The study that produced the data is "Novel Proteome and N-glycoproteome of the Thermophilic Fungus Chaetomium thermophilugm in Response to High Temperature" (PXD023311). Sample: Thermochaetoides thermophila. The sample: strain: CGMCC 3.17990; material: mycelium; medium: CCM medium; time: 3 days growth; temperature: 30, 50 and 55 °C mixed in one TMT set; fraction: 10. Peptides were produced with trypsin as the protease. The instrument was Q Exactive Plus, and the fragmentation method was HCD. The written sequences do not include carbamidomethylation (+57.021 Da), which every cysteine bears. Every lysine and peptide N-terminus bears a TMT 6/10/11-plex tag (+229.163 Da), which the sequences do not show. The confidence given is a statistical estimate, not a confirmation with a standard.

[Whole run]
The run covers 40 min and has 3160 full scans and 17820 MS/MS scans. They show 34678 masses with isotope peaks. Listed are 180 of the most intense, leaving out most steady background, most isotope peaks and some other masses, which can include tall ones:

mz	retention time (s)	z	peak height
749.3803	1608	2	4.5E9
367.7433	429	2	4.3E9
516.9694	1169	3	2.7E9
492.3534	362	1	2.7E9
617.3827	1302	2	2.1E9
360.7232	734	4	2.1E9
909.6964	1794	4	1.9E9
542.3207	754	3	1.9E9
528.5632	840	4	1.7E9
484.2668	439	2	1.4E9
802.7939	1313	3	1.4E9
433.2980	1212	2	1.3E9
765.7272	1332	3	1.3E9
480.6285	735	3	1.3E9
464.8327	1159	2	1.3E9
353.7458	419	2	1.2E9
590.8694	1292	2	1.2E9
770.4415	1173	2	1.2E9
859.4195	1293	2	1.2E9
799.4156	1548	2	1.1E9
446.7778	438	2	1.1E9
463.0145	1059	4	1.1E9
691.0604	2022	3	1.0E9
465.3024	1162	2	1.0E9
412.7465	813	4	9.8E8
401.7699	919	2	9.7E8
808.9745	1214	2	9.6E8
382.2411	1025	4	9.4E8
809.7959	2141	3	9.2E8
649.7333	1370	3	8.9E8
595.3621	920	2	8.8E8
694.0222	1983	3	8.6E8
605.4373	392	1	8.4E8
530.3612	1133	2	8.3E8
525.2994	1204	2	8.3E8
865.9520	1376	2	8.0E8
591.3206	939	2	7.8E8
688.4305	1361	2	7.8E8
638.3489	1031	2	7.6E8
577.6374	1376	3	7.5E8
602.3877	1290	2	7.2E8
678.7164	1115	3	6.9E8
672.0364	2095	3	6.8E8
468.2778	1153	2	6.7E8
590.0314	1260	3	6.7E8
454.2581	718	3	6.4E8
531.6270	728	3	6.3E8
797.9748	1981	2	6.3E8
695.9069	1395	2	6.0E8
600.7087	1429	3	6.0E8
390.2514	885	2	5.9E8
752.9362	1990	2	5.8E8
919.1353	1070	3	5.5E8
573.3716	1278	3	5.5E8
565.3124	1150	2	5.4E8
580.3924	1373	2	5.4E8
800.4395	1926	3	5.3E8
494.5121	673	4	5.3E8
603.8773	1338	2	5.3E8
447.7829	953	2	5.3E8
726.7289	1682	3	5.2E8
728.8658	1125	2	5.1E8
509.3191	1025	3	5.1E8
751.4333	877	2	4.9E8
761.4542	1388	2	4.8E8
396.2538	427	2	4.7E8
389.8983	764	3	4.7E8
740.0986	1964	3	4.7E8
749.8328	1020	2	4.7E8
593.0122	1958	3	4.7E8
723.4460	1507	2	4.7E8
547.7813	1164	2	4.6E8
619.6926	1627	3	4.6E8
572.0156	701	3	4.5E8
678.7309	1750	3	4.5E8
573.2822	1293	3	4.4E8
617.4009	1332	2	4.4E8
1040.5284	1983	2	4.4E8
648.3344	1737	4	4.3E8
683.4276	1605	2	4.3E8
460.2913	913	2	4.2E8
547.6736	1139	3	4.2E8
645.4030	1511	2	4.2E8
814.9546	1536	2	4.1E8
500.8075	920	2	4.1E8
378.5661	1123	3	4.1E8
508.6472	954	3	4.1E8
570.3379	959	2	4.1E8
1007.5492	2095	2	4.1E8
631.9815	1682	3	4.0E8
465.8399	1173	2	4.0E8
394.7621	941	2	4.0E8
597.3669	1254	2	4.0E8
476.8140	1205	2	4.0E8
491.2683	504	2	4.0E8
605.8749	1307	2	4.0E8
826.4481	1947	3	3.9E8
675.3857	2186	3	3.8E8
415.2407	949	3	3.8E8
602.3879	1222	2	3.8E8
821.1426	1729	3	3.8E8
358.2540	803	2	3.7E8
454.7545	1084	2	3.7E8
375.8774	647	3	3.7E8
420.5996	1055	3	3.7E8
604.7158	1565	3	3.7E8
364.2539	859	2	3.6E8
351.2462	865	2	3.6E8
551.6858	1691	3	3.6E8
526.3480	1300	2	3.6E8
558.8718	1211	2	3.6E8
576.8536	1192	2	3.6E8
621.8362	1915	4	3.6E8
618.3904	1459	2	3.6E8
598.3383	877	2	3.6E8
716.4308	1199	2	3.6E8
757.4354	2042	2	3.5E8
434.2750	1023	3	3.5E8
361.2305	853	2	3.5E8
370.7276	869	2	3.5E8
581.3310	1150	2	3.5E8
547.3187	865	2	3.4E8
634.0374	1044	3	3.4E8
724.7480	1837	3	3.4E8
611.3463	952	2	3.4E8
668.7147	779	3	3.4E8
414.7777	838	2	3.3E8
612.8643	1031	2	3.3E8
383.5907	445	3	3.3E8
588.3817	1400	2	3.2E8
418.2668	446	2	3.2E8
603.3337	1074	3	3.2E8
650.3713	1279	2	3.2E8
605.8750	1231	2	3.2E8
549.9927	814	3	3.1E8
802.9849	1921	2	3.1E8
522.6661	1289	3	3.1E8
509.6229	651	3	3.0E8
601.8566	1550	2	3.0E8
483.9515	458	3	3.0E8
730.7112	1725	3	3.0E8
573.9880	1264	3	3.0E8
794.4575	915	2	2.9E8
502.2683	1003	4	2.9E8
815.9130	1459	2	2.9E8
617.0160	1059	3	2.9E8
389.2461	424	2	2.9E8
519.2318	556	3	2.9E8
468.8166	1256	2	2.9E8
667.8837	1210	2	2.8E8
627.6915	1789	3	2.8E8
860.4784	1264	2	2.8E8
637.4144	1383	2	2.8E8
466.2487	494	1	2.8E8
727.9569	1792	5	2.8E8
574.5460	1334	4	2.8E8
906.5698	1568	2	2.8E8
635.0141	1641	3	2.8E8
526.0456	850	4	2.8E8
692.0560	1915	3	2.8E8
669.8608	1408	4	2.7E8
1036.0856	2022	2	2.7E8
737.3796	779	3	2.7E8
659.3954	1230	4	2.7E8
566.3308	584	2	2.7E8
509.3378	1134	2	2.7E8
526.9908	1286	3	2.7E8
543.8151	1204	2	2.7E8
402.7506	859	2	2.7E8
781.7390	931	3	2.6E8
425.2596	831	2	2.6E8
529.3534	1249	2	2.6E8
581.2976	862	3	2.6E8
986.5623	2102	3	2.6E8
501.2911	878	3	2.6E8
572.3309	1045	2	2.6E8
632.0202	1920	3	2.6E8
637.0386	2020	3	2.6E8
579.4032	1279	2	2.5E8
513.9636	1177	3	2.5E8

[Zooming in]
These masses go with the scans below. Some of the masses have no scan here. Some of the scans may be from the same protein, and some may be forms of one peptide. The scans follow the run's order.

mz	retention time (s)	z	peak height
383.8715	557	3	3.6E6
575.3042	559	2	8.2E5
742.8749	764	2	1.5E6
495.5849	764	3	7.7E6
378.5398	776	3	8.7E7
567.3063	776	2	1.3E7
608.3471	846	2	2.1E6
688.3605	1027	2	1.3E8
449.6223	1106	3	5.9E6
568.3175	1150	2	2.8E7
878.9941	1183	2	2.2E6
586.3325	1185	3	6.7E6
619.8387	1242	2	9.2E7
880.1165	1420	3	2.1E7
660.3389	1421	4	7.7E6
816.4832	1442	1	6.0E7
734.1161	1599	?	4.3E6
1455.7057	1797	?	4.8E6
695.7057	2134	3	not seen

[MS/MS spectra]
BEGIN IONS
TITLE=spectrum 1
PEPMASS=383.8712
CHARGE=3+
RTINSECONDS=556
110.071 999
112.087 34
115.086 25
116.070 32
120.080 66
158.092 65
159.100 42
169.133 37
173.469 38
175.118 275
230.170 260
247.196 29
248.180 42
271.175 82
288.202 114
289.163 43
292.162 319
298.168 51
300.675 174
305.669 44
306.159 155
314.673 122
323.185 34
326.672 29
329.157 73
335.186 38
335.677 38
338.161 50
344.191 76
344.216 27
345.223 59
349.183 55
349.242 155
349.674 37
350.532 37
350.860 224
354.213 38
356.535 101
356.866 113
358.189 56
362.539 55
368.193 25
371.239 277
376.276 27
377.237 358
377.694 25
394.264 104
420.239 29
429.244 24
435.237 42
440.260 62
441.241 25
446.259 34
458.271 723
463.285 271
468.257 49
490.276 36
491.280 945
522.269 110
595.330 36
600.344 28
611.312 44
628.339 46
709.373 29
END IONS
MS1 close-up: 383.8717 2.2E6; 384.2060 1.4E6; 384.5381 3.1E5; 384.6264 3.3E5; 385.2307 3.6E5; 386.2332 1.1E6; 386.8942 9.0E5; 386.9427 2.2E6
Assigned peaks: 175.118 (y1 +R), 288.202 (y2 +I), 435.237 (y3 +M[+15.9949]), 522.269 (y4 +S), 377.237 (b1 +F), 491.280 (b2 +N), 628.339 (b3 +H), 314.673 (b3^2), 358.189 (b4^2 +S), 158.092 (y1-17), 271.175 (y2-17), 371.239 (y3-64), 458.271 (y4-64), 595.330 (y5-64), 709.373 (y6-64), 611.312 (b3-17), 305.669 (b3-18^2), 306.159 (b3-17^2), 349.183 (b4-18^2), 349.674 (b4-17^2), 349.242 (a1), 463.285 (a2), 600.344 (a3), 362.539 (p-64^3), 110.071 (imm(H)), 112.087 (imm(R-17)), 120.080 (imm(F)), 230.170 (whole tag)
Best match: FNHSM[+15.9949]IR (0.99)
Protein: Lactoylglutathione lyase (CTHT_0043200, G0SAR3, Chaetomium thermophilum)

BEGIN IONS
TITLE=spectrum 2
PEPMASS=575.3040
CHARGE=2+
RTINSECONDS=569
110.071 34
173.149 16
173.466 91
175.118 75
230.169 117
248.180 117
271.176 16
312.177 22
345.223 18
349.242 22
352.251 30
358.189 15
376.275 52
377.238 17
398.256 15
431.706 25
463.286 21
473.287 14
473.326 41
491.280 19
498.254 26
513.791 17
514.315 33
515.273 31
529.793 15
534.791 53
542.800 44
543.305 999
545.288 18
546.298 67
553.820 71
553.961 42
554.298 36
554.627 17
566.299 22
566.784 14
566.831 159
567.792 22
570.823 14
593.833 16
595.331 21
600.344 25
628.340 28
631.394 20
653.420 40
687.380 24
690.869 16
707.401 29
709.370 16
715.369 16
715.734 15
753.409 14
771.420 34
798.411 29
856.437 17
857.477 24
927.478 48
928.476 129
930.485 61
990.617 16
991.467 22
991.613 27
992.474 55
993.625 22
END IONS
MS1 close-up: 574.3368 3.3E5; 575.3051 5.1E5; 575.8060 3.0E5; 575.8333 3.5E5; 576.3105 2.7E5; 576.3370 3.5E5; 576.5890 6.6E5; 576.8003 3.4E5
Same neutral mass as scan 1, in a different charge state and at about the same time. Shared peaks include that scan's b1, b2, b3, b4^2 and y1.
Assigned peaks: 175.118 (y1 +R), 377.238 (b1 +F), 491.280 (b2 +N), 628.340 (b3 +H), 715.369 (b4 +S), 358.189 (b4^2), 431.706 (b5^2 +M[+15.9949]), 271.176 (y2-17), 595.331 (y5-64), 709.370 (y6-64), 798.411 (b5-64), 349.242 (a1), 463.286 (a2), 600.344 (a3), 687.380 (a4), 543.305 (p-64^2), 566.299 (p-18^2), 110.071 (imm(H)), 230.169 (whole tag)
Best match: FNHSM[+15.9949]IR (0.90)
Protein: Lactoylglutathione lyase (CTHT_0043200, G0SAR3, Chaetomium thermophilum)

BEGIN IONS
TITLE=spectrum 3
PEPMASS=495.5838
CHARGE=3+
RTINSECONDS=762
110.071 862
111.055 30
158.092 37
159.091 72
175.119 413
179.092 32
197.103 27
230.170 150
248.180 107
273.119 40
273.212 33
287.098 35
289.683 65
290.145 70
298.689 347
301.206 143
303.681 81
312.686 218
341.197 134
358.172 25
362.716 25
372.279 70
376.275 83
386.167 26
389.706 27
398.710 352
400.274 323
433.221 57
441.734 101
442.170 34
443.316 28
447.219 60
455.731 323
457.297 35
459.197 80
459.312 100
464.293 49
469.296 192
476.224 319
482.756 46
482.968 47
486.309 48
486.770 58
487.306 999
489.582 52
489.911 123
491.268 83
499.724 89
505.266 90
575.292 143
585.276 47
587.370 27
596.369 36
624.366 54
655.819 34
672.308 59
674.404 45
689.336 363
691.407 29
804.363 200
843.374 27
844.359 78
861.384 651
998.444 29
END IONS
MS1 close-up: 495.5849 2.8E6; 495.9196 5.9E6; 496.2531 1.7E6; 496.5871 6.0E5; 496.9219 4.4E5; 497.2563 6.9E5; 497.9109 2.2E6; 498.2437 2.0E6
Assigned peaks: 175.119 (y1 +R), 290.145 (y2 +D), 476.224 (y3 +W), 575.292 (y4 +V), 689.336 (y5 +N), 804.363 (y6 +N[+0.9840]), 861.384 (y7 +G), 998.444 (y8 +H), 499.724 (y8^2), 301.206 (b1 +A), 400.274 (b2 +V), 487.306 (b3 +S), 624.366 (b4 +H), 312.686 (b4^2), 341.197 (b5^2 +G), 398.710 (b6^2 +N[+0.9840]), 455.731 (b7^2 +N), 505.266 (b8^2 +V), 655.819 (b10^2 +WD), 158.092 (y1-17), 273.119 (y2-17), 459.197 (y3-17), 672.308 (y5-17), 843.374 (y7-18), 844.359 (y7-17), 469.296 (b3-18), 303.681 (b4-18^2), 389.706 (b6-18^2), 447.219 (b7-17^2), 273.212 (a1), 372.279 (a2), 459.312 (a3), 596.369 (a4), 489.582 (p-18^3), 489.911 (p-17^3), 287.098 (internal GN[+0.9840]N), 386.167 (internal GN[+0.9840]NV), 110.071 (imm(H)), 159.091 (imm(W)), 230.170 (whole tag)
Best match: AVSHGN[+0.9840]NVWDR (0.99)
Protein: Lactoylglutathione lyase (CTHT_0043200, G0SAR3, Chaetomium thermophilum)

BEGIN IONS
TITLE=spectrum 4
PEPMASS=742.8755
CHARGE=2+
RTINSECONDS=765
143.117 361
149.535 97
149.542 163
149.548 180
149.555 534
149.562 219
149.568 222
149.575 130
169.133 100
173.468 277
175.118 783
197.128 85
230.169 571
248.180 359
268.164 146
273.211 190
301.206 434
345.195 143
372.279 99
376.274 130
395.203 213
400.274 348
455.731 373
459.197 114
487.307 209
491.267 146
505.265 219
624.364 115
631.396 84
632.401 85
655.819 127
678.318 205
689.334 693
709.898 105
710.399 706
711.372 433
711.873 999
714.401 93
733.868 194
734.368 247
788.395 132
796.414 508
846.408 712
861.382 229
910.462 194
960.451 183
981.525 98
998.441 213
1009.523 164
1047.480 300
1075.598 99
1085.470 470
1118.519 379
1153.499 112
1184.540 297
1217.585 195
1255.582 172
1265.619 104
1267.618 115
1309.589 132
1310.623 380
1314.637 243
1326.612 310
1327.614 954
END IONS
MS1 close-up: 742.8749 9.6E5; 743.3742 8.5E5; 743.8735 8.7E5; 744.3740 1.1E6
The same neutral mass as scan 3, in a different charge state and at about the same time. The peaks in common include that scan's b4, b7^2, b8^2, b10^2, y1, y5, y7 and y8.
Assigned peaks: 175.118 (y1 +R), 689.334 (y5), 861.382 (y7 +GN[+0.9840]), 998.441 (y8 +H), 1085.470 (y9 +S), 1184.540 (y10 +V), 301.206 (b1 +A), 400.274 (b2 +V), 487.307 (b3 +S), 624.364 (b4 +H), 796.414 (b6 +GN[+0.9840]), 910.462 (b7 +N), 455.731 (b7^2), 1009.523 (b8 +V), 505.265 (b8^2), 1310.623 (b10 +WD), 655.819 (b10^2), 459.197 (y3-17), 273.211 (a1), 372.279 (a2), 981.525 (a8), 733.868 (p-18^2), 230.169 (whole tag), 734.368 (p-18^2 M+1)
Best match: AVSHGN[+0.9840]NVWDR (0.99)
Protein: Lactoylglutathione lyase (CTHT_0043200, G0SAR3, Chaetomium thermophilum)

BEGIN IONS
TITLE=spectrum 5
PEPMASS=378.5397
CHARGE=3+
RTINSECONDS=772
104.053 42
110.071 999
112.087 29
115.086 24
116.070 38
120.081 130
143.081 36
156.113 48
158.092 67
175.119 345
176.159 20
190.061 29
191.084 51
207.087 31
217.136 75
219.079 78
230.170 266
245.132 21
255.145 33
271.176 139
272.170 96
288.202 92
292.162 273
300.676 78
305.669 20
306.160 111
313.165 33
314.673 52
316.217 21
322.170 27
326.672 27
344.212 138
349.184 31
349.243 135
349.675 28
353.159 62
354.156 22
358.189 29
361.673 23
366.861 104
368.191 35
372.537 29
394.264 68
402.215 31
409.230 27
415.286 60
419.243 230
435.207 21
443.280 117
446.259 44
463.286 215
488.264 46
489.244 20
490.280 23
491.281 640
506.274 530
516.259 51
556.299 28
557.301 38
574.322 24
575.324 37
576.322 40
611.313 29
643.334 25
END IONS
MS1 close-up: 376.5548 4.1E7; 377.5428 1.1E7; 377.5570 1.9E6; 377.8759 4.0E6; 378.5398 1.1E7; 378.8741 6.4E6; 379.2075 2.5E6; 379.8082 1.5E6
Against scan 1, the neutral mass is about 15.99 Da lighter. Recurring here: that scan's b2, b3^2, b4^2, y1 and y2. Moved by the same mass: scan 1's y3 to 419.243, y4 to 506.274.
Assigned peaks: 175.119 (y1 +R), 288.202 (y2 +I), 419.243 (y3 +M), 506.274 (y4 +S), 643.334 (y5 +H), 322.170 (y5^2), 491.281 (b2 +FN), 314.673 (b3^2 +H), 358.189 (b4^2 +S), 158.092 (y1-17), 271.176 (y2-17), 402.215 (y3-17), 488.264 (y4-18), 489.244 (y4-17), 313.165 (y5-18^2), 611.313 (b3-17), 305.669 (b3-18^2), 306.160 (b3-17^2), 349.184 (b4-18^2), 349.675 (b4-17^2), 349.243 (a1), 463.286 (a2), 372.537 (p-18^3), 191.084 (internal SM-28), 217.136 (internal MI-28), 219.079 (internal SM), 245.132 (internal MI), 104.053 (imm(M)), 110.071 (imm(H)), 112.087 (imm(R-17)), 120.081 (imm(F)), 230.170 (whole tag)
Best match: FNHSMIR (0.95)
Protein: Lactoylglutathione lyase (CTHT_0043200, G0SAR3, Chaetomium thermophilum)

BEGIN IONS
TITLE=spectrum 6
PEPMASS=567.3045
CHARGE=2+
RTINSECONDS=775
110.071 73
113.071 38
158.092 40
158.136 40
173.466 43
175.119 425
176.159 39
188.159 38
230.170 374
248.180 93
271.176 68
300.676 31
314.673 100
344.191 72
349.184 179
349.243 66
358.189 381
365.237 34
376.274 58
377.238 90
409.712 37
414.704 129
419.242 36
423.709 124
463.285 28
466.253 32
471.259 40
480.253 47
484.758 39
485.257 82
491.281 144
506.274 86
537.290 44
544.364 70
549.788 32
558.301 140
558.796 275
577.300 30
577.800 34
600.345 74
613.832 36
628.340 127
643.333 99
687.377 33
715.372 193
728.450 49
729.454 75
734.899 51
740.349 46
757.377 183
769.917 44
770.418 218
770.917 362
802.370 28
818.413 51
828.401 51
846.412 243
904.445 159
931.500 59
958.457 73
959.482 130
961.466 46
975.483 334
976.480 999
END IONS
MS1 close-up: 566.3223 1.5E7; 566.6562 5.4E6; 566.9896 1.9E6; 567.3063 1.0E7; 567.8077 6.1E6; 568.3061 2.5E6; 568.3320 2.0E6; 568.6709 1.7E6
The same neutral mass as scan 5, in a different charge state and at about the same time. The peaks in common include scan 5's b2, b4^2, y1, y3, y4 and y5.
Assigned peaks: 175.119 (y1 +R), 419.242 (y3 +MI), 506.274 (y4 +S), 643.333 (y5 +H), 757.377 (y6 +N), 377.238 (b1 +F), 491.281 (b2 +N), 628.340 (b3 +H), 715.372 (b4 +S), 358.189 (b4^2), 846.412 (b5 +M), 423.709 (b5^2), 480.253 (b6^2 +I), 158.092 (y1-17), 271.176 (y2-17), 740.349 (y6-17), 349.184 (b4-18^2), 828.401 (b5-18), 414.704 (b5-18^2), 349.243 (a1), 463.285 (a2), 600.345 (a3), 687.377 (a4), 818.413 (a5), 558.301 (p-18^2), 558.796 (p-17^2), 110.071 (imm(H)), 230.170 (whole tag)
Best match: FNHSMIR (0.99)
Protein: Lactoylglutathione lyase (CTHT_0043200, G0SAR3, Chaetomium thermophilum)

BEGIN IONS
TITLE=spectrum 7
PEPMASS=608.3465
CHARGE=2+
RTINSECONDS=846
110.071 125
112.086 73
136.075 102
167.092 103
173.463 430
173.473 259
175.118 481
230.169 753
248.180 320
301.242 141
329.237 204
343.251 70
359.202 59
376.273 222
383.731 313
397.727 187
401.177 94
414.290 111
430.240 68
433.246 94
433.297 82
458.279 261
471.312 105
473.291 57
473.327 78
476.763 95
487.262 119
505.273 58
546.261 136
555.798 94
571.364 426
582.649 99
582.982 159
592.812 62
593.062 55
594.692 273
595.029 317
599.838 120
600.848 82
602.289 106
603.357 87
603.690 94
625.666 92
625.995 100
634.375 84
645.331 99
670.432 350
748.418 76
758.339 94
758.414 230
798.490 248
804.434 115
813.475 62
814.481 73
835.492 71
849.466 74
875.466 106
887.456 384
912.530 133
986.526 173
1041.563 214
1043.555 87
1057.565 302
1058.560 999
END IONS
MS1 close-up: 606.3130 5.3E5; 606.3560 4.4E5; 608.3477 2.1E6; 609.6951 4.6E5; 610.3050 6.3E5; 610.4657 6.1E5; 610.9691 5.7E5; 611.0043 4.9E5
Assigned peaks: 175.118 (y1 +R), 546.261 (y4 +QNE), 645.331 (y5 +V), 758.414 (y6 +I), 887.456 (y7 +E), 329.237 (b1 +V), 458.279 (b2 +E), 571.364 (b3 +I), 670.432 (b4 +V), 798.490 (b5 +Q), 912.530 (b6 +N), 401.177 (y3-17), 301.242 (a1), 599.838 (p-17^2), 112.086 (imm(R-17)), 230.169 (whole tag)
Best match: VEIVQNER (0.99)
Protein: Lactoylglutathione lyase (CTHT_0043200, G0SAR3, Chaetomium thermophilum)

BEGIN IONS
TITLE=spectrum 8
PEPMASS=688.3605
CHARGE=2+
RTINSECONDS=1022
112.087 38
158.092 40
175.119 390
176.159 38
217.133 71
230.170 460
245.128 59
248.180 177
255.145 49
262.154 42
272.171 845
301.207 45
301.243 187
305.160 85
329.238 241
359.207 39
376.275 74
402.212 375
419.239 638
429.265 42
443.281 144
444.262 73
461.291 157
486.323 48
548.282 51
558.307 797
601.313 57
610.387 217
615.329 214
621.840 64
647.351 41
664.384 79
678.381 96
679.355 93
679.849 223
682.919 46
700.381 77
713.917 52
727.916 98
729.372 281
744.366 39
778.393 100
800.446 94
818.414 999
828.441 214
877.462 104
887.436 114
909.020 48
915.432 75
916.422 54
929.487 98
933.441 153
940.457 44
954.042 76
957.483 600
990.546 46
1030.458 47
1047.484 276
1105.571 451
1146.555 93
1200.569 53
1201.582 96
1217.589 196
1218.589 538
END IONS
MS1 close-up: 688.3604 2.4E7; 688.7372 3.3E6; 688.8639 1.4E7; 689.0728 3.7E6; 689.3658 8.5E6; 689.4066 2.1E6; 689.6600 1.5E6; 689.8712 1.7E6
Assigned peaks: 175.119 (y1 +R), 419.239 (y3 +PF), 548.282 (y4 +E), 647.351 (y5 +V), 818.414 (y7 +GN), 933.441 (y8 +N[+0.9840]), 1047.484 (y9 +N), 329.238 (b1 +V), 443.281 (b2 +N), 558.307 (b3 +N[+0.9840]), 615.329 (b4 +G), 729.372 (b5 +N), 828.441 (b6 +V), 957.483 (b7 +E), 158.092 (y1-17), 305.160 (y2-17), 402.212 (y3-17), 744.366 (y6-17), 915.432 (y8-18), 916.422 (y8-17), 1030.458 (y9-17), 940.457 (b7-17), 301.243 (a1), 800.446 (a6), 929.487 (a7), 679.355 (p-18^2), 679.849 (p-17^2), 217.133 (internal PF-28), 245.128 (internal PF), 112.087 (imm(R-17)), 230.170 (whole tag)
Best match: VNN[+0.9840]GNVEPFR (0.99)
Protein: Lactoylglutathione lyase (CTHT_0043200, G0SAR3, Chaetomium thermophilum)

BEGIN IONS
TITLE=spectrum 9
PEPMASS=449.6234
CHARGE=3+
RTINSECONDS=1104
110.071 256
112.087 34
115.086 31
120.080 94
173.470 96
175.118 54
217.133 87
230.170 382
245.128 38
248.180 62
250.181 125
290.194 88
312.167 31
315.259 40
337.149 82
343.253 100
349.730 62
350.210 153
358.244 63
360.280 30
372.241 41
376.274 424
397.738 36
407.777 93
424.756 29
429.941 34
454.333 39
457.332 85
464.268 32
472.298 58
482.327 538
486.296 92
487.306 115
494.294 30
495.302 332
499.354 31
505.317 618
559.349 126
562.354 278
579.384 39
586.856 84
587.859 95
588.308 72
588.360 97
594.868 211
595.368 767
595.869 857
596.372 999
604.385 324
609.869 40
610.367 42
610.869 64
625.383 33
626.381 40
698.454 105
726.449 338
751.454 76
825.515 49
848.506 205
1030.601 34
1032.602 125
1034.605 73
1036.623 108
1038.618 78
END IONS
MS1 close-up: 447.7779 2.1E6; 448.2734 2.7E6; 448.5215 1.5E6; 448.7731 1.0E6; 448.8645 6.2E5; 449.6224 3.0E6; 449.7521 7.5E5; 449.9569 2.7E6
Assigned peaks: 376.274 (y1 +K), 505.317 (y2 +E), 604.385 (y3 +V), 751.454 (y4 +F), 848.506 (y5 +P), 424.756 (y5^2), 343.253 (b1 +L), 499.354 (b2 +R), 250.181 (b2^2), 372.241 (b4^2 +PF), 486.296 (b6^2 +VE), 487.306 (y2-18), 494.294 (y6-17^2), 482.327 (b2-17), 579.384 (b3-17), 290.194 (b3-17^2), 726.449 (b4-17), 825.515 (b5-17), 315.259 (a1), 112.087 (imm(R-17)), 120.080 (imm(F)), 230.170 (whole tag)
Best match: LRPFVEK (0.99)
Protein: PWI domain-containing protein (CTHT_0035420, G0S6S4, Chaetomium thermophilum)

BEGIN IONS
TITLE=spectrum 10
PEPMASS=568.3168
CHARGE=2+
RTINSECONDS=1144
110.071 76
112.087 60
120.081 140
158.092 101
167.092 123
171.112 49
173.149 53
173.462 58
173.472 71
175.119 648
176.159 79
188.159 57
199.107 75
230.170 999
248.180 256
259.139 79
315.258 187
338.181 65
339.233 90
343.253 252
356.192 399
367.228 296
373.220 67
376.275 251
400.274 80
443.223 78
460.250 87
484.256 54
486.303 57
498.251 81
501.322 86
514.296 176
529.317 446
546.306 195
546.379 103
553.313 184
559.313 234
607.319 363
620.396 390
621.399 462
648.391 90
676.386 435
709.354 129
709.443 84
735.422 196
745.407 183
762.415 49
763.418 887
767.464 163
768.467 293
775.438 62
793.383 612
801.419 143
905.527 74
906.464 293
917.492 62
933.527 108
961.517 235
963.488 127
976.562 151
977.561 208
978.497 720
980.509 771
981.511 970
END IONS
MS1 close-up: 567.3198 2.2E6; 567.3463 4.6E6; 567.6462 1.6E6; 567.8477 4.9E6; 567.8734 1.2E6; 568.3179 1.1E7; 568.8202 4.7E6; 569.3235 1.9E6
Assigned peaks: 175.119 (y1 +R), 373.220 (y3 +PT), 460.250 (y4 +S), 607.319 (y5 +F), 793.383 (y7 +GE), 343.253 (b1 +L), 400.274 (b2 +G), 529.317 (b3 +E), 676.386 (b4 +F), 763.418 (b5 +S), 961.517 (b7 +PT), 158.092 (y1-17), 259.139 (y2-17), 356.192 (y3-17), 443.223 (y4-17), 745.407 (b5-18), 315.258 (a1), 501.322 (a3), 648.391 (a4), 735.422 (a5), 933.527 (a7), 559.313 (p-18^2), 112.087 (imm(R-17)), 120.081 (imm(F)), 230.170 (whole tag)
Best match: LGEFSPTR (0.99)
Protein: Mitochondrial ribosomal protein s19-like protein (CTHT_0007620, G0RYR5, Chaetomium thermophilum)

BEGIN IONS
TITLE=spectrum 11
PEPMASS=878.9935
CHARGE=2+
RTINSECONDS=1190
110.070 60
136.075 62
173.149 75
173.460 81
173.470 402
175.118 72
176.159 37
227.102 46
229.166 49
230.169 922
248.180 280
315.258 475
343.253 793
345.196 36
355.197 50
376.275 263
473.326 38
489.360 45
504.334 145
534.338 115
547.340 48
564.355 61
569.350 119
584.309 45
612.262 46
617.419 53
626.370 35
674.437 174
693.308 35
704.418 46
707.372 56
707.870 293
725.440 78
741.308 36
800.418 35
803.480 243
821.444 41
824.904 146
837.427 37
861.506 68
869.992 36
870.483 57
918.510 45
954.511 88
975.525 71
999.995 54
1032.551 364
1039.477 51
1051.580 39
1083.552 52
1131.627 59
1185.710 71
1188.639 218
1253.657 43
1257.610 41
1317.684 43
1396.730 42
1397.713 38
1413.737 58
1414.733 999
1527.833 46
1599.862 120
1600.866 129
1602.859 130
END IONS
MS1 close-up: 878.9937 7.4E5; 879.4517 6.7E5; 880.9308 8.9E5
Assigned peaks: 376.275 (y1 +K), 504.334 (y2 +Q), 617.419 (y3 +I), 674.437 (y4 +G), 803.480 (y5 +E), 918.510 (y6 +D), 975.525 (y7 +G), 1032.551 (y8 +G), 1131.627 (y9 +V), 1188.639 (y10 +G), 1317.684 (y11 +E), 1414.733 (y12 +P), 707.870 (y12^2), 343.253 (b1 +I), 569.350 (b3 +PE), 626.370 (b4 +G), 725.440 (b5 +V), 954.511 (b8 +GGD), 1083.552 (b9 +E), 1253.657 (b11 +GI), 1396.730 (y12-18), 1397.713 (y12-17), 315.258 (a1), 869.992 (p-18^2), 870.483 (p-17^2), 227.102 (internal PE), 230.169 (whole tag)
Best match: IPEGVGGDEGIQK (0.99)
Protein: PWI domain-containing protein (CTHT_0035420, G0S6S4, Chaetomium thermophilum)

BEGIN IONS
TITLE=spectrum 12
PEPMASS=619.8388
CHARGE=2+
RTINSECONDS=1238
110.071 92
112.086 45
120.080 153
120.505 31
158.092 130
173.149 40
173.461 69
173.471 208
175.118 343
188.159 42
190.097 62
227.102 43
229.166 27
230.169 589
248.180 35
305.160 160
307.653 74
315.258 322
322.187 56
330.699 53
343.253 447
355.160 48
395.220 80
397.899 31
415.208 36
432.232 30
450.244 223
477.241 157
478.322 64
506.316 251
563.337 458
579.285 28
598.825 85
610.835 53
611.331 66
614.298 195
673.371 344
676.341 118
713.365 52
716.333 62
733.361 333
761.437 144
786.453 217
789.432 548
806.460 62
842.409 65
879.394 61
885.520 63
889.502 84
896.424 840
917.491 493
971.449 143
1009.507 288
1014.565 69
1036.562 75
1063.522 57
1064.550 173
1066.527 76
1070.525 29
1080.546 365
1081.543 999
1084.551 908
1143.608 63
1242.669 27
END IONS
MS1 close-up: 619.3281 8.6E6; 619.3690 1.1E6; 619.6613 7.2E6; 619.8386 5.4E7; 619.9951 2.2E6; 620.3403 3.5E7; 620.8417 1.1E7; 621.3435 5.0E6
Assigned peaks: 175.118 (y1 +R), 322.187 (y2 +F), 450.244 (y3 +Q), 579.285 (y4 +E), 676.341 (y5 +P), 733.361 (y6 +G), 896.424 (y7 +Y), 343.253 (b1 +L), 506.316 (b2 +Y), 563.337 (b3 +G), 789.432 (b5 +PE), 917.491 (b6 +Q), 1064.550 (b7 +F), 158.092 (y1-17), 305.160 (y2-17), 432.232 (y3-18), 716.333 (y6-17), 879.394 (y7-17), 315.258 (a1), 478.322 (a2), 761.437 (a5), 1036.562 (a7), 610.835 (p-18^2), 611.331 (p-17^2), 227.102 (internal PE), 355.160 (internal PEQ), 112.086 (imm(R-17)), 120.080 (imm(F)), 230.169 (whole tag)
Best match: LYGPEQFR (0.99)
Protein: Glutathione reductase (CTHT_0001910, G0RZ70, Chaetomium thermophilum)
Apparently also in the isolation window: LGSADLVEEVHSAGSR (3+), giving 477.241 (y5), 614.298 (y6), 673.371 (b5), 713.365 (y7), 786.453 (b6), 842.409 (y8), 885.520 (b7), 971.449 (y9), 1014.565 (b8), 1070.525 (y10), 1143.608 (b9), 1242.669 (b10)

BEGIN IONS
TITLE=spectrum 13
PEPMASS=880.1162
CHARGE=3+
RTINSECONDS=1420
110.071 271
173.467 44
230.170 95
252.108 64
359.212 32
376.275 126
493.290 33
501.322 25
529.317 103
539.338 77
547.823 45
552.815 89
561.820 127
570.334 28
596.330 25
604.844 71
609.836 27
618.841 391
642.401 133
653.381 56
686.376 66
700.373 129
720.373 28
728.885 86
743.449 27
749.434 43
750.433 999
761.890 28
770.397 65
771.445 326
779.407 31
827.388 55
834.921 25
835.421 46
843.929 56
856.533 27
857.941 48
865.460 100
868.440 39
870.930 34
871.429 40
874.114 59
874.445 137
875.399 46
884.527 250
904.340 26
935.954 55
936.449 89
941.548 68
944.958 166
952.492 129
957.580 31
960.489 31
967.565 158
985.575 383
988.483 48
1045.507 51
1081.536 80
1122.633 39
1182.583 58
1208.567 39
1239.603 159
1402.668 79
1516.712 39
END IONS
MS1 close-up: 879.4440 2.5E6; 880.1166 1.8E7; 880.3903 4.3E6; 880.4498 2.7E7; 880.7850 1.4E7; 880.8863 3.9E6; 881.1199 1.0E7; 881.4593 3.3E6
Assigned peaks: 376.275 (y1 +K), 539.338 (y2 +Y), 653.381 (y3 +N), 750.433 (y4 +P), 865.460 (y5 +D), 952.492 (y6 +S), 1081.536 (y7 +E), 1182.583 (y8 +T), 1239.603 (y9 +G), 1402.668 (y10 +Y), 1516.712 (y11 +N), 827.388 (y12^2 +H), 359.212 (b1 +E), 529.317 (b3 +GL), 642.401 (b4 +I), 771.445 (b5 +E), 884.527 (b6 +L), 985.575 (b7 +T), 1122.633 (b8 +H), 561.820 (b8^2), 618.841 (b9^2 +N), 700.373 (b10^2 +Y), 728.885 (b11^2 +G), 779.407 (b12^2 +T), 843.929 (b13^2 +E), 944.958 (b15^2 +SD), 967.565 (b7-18), 552.815 (b8-18^2), 609.836 (b9-18^2), 720.373 (b11-17^2), 770.397 (b12-18^2), 834.921 (b13-18^2), 835.421 (b13-17^2), 935.954 (b15-18^2), 936.449 (b15-17^2), 501.322 (a3), 743.449 (a5), 856.533 (a6), 957.580 (a7), 874.114 (p-18^3), 874.445 (p-17^3), 252.108 (internal HN), 110.071 (imm(H)), 230.170 (whole tag)
Best match: EGLIELTHNYGTESDPNYK (0.99)
Protein: Lactoylglutathione lyase (CTHT_0043200, G0SAR3, Chaetomium thermophilum)

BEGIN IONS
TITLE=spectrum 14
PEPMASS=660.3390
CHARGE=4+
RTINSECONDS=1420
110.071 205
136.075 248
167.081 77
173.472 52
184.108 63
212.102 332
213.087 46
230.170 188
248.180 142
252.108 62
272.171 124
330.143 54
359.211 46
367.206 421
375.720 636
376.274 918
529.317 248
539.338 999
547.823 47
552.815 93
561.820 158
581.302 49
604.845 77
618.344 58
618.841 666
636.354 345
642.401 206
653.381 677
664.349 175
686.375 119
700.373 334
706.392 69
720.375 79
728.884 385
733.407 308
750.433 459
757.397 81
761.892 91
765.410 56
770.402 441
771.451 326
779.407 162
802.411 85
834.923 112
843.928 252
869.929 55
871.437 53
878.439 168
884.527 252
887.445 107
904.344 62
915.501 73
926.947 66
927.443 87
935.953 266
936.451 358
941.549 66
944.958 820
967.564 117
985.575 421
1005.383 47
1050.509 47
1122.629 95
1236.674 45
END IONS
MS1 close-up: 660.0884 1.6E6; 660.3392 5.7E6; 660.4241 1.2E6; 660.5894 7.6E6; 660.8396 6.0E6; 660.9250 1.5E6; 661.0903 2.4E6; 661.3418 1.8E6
The same neutral mass as scan 13, at another charge and at about the same time. Recurring here: that scan's b11^2, b12^2, b13^2, b15^2, y1, y2, y3 and y4.
Assigned peaks: 376.274 (y1 +K), 539.338 (y2 +Y), 653.381 (y3 +N), 750.433 (y4 +P), 375.720 (y4^2), 359.211 (b1 +E), 529.317 (b3 +GL), 642.401 (b4 +I), 771.451 (b5 +E), 884.527 (b6 +L), 985.575 (b7 +T), 1122.629 (b8 +H), 561.820 (b8^2), 1236.674 (b9 +N), 618.841 (b9^2), 700.373 (b10^2 +Y), 728.884 (b11^2 +G), 779.407 (b12^2 +T), 843.928 (b13^2 +E), 887.445 (b14^2 +S), 944.958 (b15^2 +D), 1050.509 (b17^2 +PN), 636.354 (y3-17), 733.407 (y4-17), 367.206 (y4-17^2), 967.564 (b7-18), 552.815 (b8-18^2), 720.375 (b11-17^2), 770.402 (b12-18^2), 834.923 (b13-18^2), 878.439 (b14-18^2), 935.953 (b15-18^2), 936.451 (b15-17^2), 184.108 (internal PN-28), 212.102 (internal PN), 213.087 (internal DP), 252.108 (internal HN), 110.071 (imm(H)), 136.075 (imm(Y)), 230.170 (whole tag)
Best match: EGLIELTHNYGTESDPNYK (0.99)
Protein: Lactoylglutathione lyase (CTHT_0043200, G0SAR3, Chaetomium thermophilum)

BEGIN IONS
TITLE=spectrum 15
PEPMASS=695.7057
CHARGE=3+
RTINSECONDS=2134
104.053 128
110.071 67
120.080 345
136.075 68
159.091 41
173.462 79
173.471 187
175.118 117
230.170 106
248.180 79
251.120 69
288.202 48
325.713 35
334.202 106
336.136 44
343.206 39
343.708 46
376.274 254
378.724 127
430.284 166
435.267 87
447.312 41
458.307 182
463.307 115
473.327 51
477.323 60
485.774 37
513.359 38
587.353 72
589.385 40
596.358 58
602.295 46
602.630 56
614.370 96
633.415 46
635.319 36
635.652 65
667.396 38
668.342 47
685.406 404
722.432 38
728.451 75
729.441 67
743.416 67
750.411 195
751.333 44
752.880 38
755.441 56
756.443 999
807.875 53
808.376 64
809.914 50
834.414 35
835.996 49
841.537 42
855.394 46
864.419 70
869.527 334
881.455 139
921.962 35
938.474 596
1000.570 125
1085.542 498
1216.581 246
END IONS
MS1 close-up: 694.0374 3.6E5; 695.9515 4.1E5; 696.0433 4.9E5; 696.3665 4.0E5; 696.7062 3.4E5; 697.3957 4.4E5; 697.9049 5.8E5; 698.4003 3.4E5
Assigned peaks: 175.118 (y1 +R), 288.202 (y2 +L), 458.307 (y4 +GI), 587.353 (y5 +E), 750.411 (y6 +Y), 881.455 (y7 +M), 938.474 (y8 +G), 1085.542 (y9 +F), 1216.581 (y10 +M), 430.284 (b2 +TV), 614.370 (b4 +PS), 685.406 (b5 +A), 756.443 (b6 +A), 869.527 (b7 +I), 1000.570 (b8 +M), 864.419 (y7-17), 596.358 (b4-18), 667.396 (b5-18), 728.451 (a6), 841.537 (a7), 336.136 (internal MFG), 104.053 (imm(M)), 120.080 (imm(F)), 136.075 (imm(Y)), 230.170 (whole tag)
Best match: TVPSAAIMFGMYEGILR (0.99)
Protein: Mitochondrial carrier protein rim2-like protein (CTHT_0011570, G0S0X4, Chaetomium thermophilum)

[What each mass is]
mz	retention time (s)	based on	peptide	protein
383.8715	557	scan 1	FNHSM[+15.9949]IR	Lactoylglutathione lyase (G0SAR3)
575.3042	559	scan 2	FNHSM[+15.9949]IR	Lactoylglutathione lyase (G0SAR3)
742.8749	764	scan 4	AVSHGN[+0.9840]NVWDR	Lactoylglutathione lyase (G0SAR3)
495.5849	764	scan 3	AVSHGN[+0.9840]NVWDR	Lactoylglutathione lyase (G0SAR3)
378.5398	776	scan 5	FNHSMIR	Lactoylglutathione lyase (G0SAR3)
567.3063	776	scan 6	FNHSMIR	Lactoylglutathione lyase (G0SAR3)
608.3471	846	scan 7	VEIVQNER	Lactoylglutathione lyase (G0SAR3)
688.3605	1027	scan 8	VNN[+0.9840]GNVEPFR	Lactoylglutathione lyase (G0SAR3)
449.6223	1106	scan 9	LRPFVEK	PWI domain-containing protein (G0S6S4)
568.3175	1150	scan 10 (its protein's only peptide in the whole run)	LGEFSPTR	Mitochondrial ribosomal protein s19-like protein (G0RYR5) (rests on one peptide)
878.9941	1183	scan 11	IPEGVGGDEGIQK	PWI domain-containing protein (G0S6S4)
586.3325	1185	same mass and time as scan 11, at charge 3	IPEGVGGDEGIQK	PWI domain-containing protein (G0S6S4)
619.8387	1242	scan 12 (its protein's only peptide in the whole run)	LYGPEQFR	Glutathione reductase (G0RZ70) (rests on one peptide)
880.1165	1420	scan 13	EGLIELTHNYGTESDPNYK	Lactoylglutathione lyase (G0SAR3)
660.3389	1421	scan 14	EGLIELTHNYGTESDPNYK	Lactoylglutathione lyase (G0SAR3)
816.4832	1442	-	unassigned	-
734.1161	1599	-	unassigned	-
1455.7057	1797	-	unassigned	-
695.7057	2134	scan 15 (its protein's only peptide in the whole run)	TVPSAAIMFGMYEGILR	Mitochondrial carrier protein rim2-like protein (G0S0X4) (rests on one peptide)

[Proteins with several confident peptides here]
- Scans 1, 2, 3, 4, 5, 6, 7, 8, 13 and 14: 5 peptides of Lactoylglutathione lyase (CTHT_0043200, G0SAR3, Chaetomium thermophilum). These scans cover residues 12-18, 59-98 and 307-314 of its 325 residues.
- Scans 9 and 11: 2 peptides of PWI domain-containing protein (CTHT_0035420, G0S6S4, Chaetomium thermophilum). These scans cover residues 153-165 and 673-679 of its 745 residues.